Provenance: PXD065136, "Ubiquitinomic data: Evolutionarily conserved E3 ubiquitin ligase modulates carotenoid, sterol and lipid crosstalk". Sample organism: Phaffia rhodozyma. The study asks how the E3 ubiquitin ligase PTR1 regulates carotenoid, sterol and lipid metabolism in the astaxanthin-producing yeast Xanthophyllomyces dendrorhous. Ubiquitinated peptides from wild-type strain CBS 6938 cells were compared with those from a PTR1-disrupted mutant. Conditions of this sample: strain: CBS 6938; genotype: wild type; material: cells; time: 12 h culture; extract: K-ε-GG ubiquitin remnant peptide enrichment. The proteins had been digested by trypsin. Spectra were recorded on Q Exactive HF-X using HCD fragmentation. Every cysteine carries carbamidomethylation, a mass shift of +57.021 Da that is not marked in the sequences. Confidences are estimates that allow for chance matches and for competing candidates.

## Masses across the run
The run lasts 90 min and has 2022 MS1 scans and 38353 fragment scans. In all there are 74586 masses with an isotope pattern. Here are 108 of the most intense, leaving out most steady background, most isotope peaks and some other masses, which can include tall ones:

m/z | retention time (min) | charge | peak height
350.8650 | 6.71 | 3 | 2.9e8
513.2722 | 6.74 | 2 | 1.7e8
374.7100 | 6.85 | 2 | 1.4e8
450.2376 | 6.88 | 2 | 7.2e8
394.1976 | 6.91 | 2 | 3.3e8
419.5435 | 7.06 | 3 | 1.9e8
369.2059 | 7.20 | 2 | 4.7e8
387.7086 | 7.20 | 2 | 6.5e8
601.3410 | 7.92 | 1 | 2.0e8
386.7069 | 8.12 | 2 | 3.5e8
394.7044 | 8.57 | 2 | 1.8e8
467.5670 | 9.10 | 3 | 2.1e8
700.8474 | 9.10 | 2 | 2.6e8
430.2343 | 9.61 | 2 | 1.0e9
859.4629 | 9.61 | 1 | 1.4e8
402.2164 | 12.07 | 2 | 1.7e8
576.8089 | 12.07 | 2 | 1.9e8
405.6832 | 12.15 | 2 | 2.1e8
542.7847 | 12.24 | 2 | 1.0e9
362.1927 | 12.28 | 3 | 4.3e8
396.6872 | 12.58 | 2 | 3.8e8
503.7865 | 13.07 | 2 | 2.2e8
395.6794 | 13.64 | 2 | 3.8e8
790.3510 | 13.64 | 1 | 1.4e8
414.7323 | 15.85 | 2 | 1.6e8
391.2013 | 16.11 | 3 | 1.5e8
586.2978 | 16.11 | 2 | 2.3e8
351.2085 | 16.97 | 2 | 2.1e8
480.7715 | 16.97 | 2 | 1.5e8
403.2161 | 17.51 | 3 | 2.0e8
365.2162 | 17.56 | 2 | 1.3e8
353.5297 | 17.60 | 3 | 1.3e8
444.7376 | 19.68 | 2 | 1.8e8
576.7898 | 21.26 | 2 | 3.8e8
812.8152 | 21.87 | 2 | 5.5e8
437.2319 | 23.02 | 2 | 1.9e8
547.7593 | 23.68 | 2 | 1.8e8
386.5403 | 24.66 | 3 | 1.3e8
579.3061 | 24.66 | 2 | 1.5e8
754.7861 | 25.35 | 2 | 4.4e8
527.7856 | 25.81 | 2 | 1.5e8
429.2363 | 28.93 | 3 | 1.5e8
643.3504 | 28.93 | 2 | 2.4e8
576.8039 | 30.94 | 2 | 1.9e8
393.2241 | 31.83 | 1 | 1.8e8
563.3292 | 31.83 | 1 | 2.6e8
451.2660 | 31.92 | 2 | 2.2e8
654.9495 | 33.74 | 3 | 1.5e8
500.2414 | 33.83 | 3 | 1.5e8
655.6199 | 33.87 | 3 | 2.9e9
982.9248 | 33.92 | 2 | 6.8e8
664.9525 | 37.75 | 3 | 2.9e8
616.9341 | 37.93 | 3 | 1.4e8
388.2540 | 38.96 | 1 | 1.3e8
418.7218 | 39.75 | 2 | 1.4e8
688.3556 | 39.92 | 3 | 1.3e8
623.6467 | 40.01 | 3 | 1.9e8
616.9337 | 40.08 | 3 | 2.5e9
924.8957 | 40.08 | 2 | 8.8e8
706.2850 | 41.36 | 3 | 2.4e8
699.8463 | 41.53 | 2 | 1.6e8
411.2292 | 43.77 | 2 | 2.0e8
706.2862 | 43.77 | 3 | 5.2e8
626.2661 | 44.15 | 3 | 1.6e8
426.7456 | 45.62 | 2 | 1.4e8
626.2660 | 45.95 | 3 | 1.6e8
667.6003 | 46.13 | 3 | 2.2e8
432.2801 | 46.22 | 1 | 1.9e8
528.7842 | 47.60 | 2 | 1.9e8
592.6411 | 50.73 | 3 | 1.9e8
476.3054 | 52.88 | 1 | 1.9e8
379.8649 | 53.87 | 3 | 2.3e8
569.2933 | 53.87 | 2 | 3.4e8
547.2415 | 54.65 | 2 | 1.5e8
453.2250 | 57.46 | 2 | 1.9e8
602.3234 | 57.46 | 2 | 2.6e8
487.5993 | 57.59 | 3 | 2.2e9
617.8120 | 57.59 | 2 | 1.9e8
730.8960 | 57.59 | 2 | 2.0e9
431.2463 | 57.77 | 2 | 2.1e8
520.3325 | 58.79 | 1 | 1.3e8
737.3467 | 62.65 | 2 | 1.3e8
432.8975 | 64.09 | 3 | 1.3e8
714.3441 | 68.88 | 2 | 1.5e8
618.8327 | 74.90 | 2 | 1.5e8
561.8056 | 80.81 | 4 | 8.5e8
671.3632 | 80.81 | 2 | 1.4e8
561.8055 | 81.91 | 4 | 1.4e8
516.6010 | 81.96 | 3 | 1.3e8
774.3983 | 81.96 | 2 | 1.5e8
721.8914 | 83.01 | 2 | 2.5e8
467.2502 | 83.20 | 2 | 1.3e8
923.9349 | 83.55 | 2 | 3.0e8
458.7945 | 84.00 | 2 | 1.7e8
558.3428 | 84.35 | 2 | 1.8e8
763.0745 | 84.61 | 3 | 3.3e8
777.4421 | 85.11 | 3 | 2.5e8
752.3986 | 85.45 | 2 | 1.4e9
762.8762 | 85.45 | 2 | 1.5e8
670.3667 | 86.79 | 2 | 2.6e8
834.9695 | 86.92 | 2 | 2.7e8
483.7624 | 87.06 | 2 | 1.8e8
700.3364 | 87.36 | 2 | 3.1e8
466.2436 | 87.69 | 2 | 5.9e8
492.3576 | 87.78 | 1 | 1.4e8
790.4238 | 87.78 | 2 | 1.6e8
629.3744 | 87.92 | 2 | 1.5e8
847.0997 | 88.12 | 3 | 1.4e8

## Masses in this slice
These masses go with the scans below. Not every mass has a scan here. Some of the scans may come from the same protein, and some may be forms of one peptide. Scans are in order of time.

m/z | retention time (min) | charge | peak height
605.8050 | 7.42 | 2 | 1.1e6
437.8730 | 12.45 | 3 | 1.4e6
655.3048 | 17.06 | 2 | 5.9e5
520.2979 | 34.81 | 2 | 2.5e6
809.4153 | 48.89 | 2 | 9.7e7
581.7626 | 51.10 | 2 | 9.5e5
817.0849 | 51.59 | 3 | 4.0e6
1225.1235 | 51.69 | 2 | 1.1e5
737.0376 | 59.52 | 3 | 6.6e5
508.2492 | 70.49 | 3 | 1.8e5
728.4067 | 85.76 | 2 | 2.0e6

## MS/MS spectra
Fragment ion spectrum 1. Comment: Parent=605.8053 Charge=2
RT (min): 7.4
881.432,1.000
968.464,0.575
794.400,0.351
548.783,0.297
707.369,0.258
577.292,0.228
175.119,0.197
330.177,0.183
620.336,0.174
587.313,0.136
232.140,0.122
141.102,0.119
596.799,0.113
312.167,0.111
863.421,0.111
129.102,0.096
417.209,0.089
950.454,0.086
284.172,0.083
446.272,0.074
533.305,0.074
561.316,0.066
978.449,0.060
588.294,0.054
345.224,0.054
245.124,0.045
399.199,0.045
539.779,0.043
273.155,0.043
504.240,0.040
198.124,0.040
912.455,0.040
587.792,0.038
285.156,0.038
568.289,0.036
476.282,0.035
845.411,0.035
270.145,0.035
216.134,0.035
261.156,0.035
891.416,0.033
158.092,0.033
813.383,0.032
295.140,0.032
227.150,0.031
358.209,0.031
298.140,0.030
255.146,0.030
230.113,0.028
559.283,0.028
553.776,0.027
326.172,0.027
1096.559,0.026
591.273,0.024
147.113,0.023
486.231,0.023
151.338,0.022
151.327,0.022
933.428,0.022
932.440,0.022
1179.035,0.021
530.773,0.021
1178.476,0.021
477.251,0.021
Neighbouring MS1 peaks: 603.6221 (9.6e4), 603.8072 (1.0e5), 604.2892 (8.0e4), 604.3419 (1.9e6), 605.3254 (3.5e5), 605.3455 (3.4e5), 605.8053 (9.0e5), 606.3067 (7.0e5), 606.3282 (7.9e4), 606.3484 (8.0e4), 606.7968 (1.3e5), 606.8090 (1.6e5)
Peak assignments: 158.092 is y1-NH3, 175.119 is y1, 232.140 is y2, 312.167 is b2-H2O, 330.177 is b2, 345.224 is y3, 399.199 is b3-H2O, 417.209 is b3, 446.272 is y4, 486.231 is b4-H2O, 504.240 is b4, 533.305 is y5, 591.273 is b5, 596.799 is p-H2O(2+), 620.336 is y6, 707.369 is y7, 794.400 is y8, 863.421 is y9-H2O, 881.432 is y9, 950.454 is y10-H2O, 968.464 is y10
Sequence: K[+114.0429]SSSSSSTLGR
Chance of being right: 99%
Protein: Amphiphysin (A0A0F7SMS8, Phaffia rhodozyma)

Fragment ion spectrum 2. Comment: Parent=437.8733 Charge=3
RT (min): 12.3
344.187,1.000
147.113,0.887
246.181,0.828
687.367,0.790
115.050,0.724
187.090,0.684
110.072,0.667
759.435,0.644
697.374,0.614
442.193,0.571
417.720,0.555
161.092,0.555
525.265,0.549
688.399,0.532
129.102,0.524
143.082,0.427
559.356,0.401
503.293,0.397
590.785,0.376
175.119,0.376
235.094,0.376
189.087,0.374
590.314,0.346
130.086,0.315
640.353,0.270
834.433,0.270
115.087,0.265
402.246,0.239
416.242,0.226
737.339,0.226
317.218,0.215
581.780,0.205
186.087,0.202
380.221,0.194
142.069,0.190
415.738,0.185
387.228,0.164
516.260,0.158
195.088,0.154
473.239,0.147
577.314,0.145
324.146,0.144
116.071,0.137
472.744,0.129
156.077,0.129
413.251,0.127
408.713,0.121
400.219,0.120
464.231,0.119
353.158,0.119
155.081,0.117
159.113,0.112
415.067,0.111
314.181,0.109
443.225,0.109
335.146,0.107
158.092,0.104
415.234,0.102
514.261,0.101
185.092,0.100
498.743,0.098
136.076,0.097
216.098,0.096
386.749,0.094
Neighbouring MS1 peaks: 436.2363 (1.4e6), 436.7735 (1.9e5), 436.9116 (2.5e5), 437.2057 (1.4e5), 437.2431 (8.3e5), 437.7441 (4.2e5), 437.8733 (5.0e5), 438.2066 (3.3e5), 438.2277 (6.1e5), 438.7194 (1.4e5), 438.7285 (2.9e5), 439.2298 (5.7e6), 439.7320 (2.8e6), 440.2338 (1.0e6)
Peak assignments: 110.072 is Imm-H, 158.092 is y1-NH3, 175.119 is y1, 235.094 is a2, 335.146 is internal SQH-H2O, 353.158 is internal SQH, 402.246 is y4, 408.713 is y8-H2O(2+), 417.720 is y8(2+), 472.744 is y9-H2O(2+), 473.239 is y9-NH3(2+), 503.293 is y5, 516.260 is y10-H2O(2+), 525.265 is y10(2+), 581.780 is y11-H2O(2+), 590.785 is y11(2+), 640.353 is y6, 697.374 is y7, 834.433 is y8
Sequence: MMSQHGHTGLGR
Chance of being right: 99%
Protein: Amphiphysin (A0A0F7SMS8, Phaffia rhodozyma)

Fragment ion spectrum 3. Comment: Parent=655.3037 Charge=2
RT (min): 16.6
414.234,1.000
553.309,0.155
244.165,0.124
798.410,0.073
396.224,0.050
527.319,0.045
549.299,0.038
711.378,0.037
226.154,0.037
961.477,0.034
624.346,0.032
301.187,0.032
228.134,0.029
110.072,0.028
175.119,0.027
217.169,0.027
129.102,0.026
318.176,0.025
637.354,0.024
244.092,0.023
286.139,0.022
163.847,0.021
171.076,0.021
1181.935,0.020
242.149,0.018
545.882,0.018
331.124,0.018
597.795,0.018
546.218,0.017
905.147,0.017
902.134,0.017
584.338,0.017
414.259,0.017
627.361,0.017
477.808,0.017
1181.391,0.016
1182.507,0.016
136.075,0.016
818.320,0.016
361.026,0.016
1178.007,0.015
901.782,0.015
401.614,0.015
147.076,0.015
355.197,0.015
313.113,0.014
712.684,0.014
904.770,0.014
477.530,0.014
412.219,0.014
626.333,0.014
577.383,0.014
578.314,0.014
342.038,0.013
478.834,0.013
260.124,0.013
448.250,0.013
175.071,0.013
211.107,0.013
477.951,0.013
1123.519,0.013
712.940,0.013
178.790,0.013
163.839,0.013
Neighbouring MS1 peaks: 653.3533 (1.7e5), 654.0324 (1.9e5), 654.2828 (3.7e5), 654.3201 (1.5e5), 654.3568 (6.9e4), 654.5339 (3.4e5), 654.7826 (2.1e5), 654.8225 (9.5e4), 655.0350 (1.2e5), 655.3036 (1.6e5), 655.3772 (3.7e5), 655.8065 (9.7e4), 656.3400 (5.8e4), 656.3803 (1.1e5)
Peak assignments: 136.075 is Imm-Y, 147.076 is a2, 175.071 is b2, 175.119 is y1, 244.092 is b3-H2O, 331.124 is b4-H2O, 553.309 is y5, 624.346 is y6, 711.378 is y7, 798.410 is y8, 961.477 is y9
Sequence: SSSSYSSAPPPSR
Chance of being right: 99%
Protein: Amphiphysin (A0A0F7SMS8, Phaffia rhodozyma)

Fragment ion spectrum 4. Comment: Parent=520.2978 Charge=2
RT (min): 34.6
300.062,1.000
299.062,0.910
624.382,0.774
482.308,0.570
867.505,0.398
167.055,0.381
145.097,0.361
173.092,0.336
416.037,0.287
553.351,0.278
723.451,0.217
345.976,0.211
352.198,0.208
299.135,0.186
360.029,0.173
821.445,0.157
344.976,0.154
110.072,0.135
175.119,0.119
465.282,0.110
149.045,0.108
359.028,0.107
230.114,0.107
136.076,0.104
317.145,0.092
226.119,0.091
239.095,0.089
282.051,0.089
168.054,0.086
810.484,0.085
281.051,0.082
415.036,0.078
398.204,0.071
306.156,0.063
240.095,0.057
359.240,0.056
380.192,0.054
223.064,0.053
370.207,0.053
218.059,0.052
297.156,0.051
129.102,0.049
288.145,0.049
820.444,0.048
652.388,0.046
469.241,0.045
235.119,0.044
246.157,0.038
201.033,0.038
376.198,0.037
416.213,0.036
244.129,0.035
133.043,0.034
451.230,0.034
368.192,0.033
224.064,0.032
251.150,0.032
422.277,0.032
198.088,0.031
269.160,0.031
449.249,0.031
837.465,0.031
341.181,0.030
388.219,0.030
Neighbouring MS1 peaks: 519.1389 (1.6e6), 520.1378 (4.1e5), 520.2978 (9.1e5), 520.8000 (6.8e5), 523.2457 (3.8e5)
Peak assignments: 145.097 is a2, 173.092 is b2, 175.119 is y1, 226.119 is internal GSV-H2O, 230.114 is b3, 244.129 is internal GSV, 299.135 is b4-H2O, 317.145 is b4, 388.219 is a5, 398.204 is b5-H2O, 416.213 is b5, 465.282 is y4-NH3, 469.241 is b6-H2O, 482.308 is y4, 553.351 is y5, 624.382 is y6, 723.451 is y7, 810.484 is y8, 867.505 is y9
Sequence: TAGSVAAPPLR
Chance of being right: 99%
Protein: Amphiphysin (A0A0F7SMS8, Phaffia rhodozyma)

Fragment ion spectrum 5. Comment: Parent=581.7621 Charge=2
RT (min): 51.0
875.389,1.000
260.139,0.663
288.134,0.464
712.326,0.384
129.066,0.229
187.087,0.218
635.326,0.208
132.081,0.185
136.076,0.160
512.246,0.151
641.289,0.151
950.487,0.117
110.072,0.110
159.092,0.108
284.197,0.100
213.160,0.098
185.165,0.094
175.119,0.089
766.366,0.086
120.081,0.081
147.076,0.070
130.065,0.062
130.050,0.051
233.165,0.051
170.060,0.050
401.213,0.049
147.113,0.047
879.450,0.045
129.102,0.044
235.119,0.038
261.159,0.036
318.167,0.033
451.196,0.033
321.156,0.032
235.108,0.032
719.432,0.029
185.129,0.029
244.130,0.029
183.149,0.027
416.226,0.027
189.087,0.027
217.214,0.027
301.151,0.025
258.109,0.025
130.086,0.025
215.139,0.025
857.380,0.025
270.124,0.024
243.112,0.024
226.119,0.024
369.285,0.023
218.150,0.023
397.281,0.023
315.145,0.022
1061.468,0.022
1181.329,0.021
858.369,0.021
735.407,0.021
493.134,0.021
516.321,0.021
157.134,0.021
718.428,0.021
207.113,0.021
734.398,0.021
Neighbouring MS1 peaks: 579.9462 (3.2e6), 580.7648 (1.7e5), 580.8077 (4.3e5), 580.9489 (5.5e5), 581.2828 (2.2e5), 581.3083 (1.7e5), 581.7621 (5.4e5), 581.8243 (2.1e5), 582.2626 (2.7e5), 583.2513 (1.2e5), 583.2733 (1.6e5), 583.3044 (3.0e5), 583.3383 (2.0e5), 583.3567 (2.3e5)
Peak assignments: 136.076 is Imm-Y, 159.092 is Imm-W, 175.119 is y1, 207.113 is internal YA-CO, 235.108 is internal YA, 260.139 is a2, 270.124 is b2-H2O, 288.134 is b2, 321.156 is y2-NH3, 451.196 is b3, 512.246 is y4, 641.289 is y5, 712.326 is y6, 857.380 is y7-H2O, 858.369 is y7-NH3, 875.389 is y7, 1061.468 is y8
Sequence: TWYAESSYR
Chance of being right: 99%
Protein: histone deacetylase (A0A0F7STK8, Phaffia rhodozyma)

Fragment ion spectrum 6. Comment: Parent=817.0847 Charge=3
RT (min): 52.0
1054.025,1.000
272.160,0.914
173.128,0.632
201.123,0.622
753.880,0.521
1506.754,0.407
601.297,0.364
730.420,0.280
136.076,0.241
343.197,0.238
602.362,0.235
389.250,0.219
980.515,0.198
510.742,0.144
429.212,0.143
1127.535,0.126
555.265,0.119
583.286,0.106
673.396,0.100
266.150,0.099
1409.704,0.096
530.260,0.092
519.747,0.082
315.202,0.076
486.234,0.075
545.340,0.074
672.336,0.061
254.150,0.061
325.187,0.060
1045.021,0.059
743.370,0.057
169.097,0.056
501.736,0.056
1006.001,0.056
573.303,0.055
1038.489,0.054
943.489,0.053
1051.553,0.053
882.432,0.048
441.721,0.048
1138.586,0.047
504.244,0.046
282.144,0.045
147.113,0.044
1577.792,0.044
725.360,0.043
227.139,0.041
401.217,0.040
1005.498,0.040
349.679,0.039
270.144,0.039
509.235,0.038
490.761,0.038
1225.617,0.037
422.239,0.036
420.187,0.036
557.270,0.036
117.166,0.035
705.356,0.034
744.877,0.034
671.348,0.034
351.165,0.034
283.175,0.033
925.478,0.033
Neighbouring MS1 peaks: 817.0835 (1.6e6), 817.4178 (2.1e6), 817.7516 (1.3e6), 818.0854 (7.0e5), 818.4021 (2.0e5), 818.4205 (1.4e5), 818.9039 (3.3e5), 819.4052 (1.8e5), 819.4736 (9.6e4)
Peak assignments: 136.076 is Imm-Y, 147.113 is y1, 169.097 is internal AP, 173.128 is a2, 201.123 is b2, 254.150 is b3-H2O, 266.150 is internal APP, 270.144 is internal TAP, 272.160 is b3, 282.144 is internal PPS, 315.202 is a4, 325.187 is b4-H2O, 343.197 is b4, 389.250 is y2, 422.239 is b5-H2O, 429.212 is internal PPAY, 490.761 is y9(2+), 504.244 is internal PAYTA, 530.260 is internal PPAYT, 545.340 is y4, 601.297 is internal PPAYTA, 602.362 is y5, 673.396 is y6, 705.356 is y14(2+), 730.420 is y7, 744.877 is y15-H2O(2+), 753.880 is y15(2+), 925.478 is b10-H2O, 943.489 is b10, 980.515 is y9, 1005.498 is y20(2+), 1006.001 is y20(2+) M+1, 1045.021 is y21-H2O(2+), 1051.553 is y10, 1054.025 is y21(2+), 1138.586 is y11, 1225.617 is y12, 1409.704 is y14, 1506.754 is y15, 1577.792 is y16
Sequence: TVAAPPAYTAPPSSSAYSGAGGVK[+114.0429]K
Chance of being right: 99%
Protein: Amphiphysin (A0A0F7SMS8, Phaffia rhodozyma)

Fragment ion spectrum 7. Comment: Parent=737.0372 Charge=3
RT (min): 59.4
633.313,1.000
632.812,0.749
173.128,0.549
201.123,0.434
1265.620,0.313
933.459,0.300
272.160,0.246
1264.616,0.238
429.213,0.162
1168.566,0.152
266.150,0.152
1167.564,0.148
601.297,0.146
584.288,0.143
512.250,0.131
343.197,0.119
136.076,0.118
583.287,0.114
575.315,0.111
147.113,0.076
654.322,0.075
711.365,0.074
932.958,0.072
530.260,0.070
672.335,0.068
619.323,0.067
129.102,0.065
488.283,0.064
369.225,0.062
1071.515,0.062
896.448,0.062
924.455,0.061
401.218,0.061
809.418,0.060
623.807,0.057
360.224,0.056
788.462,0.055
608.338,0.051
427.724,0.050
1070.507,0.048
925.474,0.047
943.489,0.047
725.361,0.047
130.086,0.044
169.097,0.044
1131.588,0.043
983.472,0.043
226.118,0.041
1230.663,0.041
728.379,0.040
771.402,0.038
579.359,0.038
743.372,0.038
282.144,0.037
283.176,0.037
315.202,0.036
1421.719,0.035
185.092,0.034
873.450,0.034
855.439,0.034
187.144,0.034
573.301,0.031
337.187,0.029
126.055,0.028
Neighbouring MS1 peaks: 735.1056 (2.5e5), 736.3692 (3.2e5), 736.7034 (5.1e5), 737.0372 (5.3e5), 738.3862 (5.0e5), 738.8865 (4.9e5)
Peak assignments: 129.102 is y1-H2O, 130.086 is y1-NH3, 136.076 is Imm-Y, 147.113 is y1, 169.097 is internal AP, 173.128 is a2, 185.092 is internal PS, 201.123 is b2, 266.150 is internal APP, 272.160 is b3, 282.144 is internal PPS, 315.202 is a4, 337.187 is internal AAPP, 343.197 is b4, 360.224 is y4, 429.213 is internal PPAY, 488.283 is y6, 530.260 is internal PPAYT, 575.315 is y7, 584.288 is y13(2+), 601.297 is internal PPAYTA, 608.338 is b7, 623.807 is y14-H2O(2+), 632.812 is y14(2+), 633.313 is y14(2+) M+1, 771.402 is b8, 809.418 is y9, 896.448 is y10, 925.474 is b10-H2O, 932.958 is y20(2+), 933.459 is y20(2+) M+1, 943.489 is b10, 983.472 is y11, 1070.507 is y12, 1071.515 is y12 M+1, 1167.564 is y13, 1168.566 is y13 M+1, 1264.616 is y14, 1265.620 is y14 M+1
Sequence: TVAAPPAYTAPPSSSAYSGAGGVK as its M+2 isotope
Chance of being right: 99%
Protein: Amphiphysin (A0A0F7SMS8, Phaffia rhodozyma)

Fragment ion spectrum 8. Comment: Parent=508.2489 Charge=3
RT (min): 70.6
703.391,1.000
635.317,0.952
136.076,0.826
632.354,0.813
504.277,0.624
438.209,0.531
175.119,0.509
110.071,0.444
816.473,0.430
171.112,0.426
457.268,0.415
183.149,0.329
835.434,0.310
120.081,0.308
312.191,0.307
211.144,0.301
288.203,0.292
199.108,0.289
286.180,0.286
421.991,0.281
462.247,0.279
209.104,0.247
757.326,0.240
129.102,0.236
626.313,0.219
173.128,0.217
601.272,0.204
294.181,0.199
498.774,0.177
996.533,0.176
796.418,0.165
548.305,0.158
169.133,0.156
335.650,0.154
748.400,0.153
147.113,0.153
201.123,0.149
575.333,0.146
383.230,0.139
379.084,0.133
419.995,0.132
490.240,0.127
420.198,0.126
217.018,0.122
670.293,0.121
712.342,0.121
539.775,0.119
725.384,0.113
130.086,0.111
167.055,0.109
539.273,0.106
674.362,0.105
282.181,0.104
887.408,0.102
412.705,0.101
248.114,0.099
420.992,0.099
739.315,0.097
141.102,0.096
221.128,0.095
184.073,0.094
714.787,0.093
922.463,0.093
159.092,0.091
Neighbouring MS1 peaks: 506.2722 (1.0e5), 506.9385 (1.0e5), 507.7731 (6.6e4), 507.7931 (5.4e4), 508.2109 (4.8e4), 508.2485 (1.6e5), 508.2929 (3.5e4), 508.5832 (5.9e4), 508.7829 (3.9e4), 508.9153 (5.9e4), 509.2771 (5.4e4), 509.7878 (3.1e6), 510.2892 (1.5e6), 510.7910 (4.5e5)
Peak assignments: 110.071 is Imm-H, 136.076 is Imm-Y, 175.119 is y1, 209.104 is b2, 288.203 is y2, 335.650 is b6-H2O(2+), 420.198 is b4-H2O, 438.209 is b4, 504.277 is y4, 601.272 is b5, 635.317 is y5, 670.293 is b6-H2O, 748.400 is y6, 757.326 is b7-H2O, 835.434 is y7, 922.463 is y8
Sequence: HATQYSSLMSELR
Chance of being right: 99%
Protein: Amphiphysin (A0A0F7SMS8, Phaffia rhodozyma)
Further peaks fit a co-eluting peptide: TPLAGLGMVR/2 at m/z 507.79, with 199.108 is b2, 312.191 is b3, 383.230 is b4, 462.247 is y4, 575.333 is y5, 632.354 is y6, 703.391 is y7, 816.473 is y8

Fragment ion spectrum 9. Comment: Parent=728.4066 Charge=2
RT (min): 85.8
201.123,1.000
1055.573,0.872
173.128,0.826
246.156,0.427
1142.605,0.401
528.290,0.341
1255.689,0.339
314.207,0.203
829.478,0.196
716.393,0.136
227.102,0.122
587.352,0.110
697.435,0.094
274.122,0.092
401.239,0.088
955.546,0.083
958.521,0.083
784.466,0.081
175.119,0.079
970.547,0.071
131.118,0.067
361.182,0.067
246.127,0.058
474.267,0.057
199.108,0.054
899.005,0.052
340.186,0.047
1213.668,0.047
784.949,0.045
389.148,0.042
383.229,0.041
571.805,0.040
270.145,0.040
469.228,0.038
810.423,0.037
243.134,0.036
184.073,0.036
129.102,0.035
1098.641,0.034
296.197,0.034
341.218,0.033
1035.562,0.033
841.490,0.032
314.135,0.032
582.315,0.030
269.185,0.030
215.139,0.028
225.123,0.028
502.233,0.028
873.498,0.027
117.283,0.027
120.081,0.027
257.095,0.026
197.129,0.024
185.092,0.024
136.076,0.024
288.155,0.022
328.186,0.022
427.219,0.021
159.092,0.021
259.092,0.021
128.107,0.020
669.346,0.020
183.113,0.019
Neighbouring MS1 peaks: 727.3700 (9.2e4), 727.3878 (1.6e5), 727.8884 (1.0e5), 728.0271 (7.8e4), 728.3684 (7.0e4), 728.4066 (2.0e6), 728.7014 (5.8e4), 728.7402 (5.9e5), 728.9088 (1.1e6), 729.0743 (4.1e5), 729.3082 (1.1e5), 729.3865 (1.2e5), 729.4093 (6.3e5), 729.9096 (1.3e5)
Peak assignments: 173.128 is a2, 175.119 is y1, 183.113 is b2-H2O, 185.092 is internal SP, 199.108 is internal PE-CO, 201.123 is b2, 215.139 is internal EL-CO, 225.123 is internal EL-H2O, 227.102 is internal PE, 243.134 is internal EL, 246.156 is y2, 296.197 is b3-H2O, 314.135 is internal SPE, 314.207 is b3, 340.186 is internal PEL, 361.182 is y3, 383.229 is b4-H2O, 401.239 is b4, 427.219 is internal LSPE, 469.228 is internal PELE, 474.267 is y4, 528.290 is y9(2+), 571.805 is y10(2+), 582.315 is internal PELEL, 587.352 is y5, 716.393 is y6, 829.478 is y7, 958.521 is y8, 1055.573 is y9, 1142.605 is y10, 1255.689 is y11
Sequence: TVLSPELELIDAR
Chance of being right: 99%
Protein: Amphiphysin (A0A0F7SMS8, Phaffia rhodozyma)

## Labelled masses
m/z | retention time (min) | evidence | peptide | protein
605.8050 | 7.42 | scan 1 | K[+114.0429]SSSSSSTLGR | Amphiphysin (A0A0F7SMS8)
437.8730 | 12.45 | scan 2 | MMSQHGHTGLGR | Amphiphysin (A0A0F7SMS8)
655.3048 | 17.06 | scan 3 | SSSSYSSAPPPSR | Amphiphysin (A0A0F7SMS8)
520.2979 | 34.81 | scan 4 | TAGSVAAPPLR | Amphiphysin (A0A0F7SMS8)
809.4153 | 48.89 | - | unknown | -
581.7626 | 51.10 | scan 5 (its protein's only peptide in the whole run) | TWYAESSYR | histone deacetylase (A0A0F7STK8) (rests on one peptide)
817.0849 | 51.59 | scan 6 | TVAAPPAYTAPPSSSAYSGAGGVK[+114.0429]K | Amphiphysin (A0A0F7SMS8)
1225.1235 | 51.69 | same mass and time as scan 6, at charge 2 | TVAAPPAYTAPPSSSAYSGAGGVK[+114.0429]K | Amphiphysin (A0A0F7SMS8)
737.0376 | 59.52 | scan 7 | TVAAPPAYTAPPSSSAYSGAGGVK as its M+2 isotope | Amphiphysin (A0A0F7SMS8)
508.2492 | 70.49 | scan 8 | HATQYSSLMSELR | Amphiphysin (A0A0F7SMS8)
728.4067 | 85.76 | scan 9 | TVLSPELELIDAR | Amphiphysin (A0A0F7SMS8)

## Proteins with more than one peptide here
- Scans 1, 2, 3, 4, 6, 7, 8 and 9: 8 peptides of Amphiphysin (A0A0F7SMS8, Phaffia rhodozyma). These scans cover residues 190-215 and 371-442 of its 518 residues.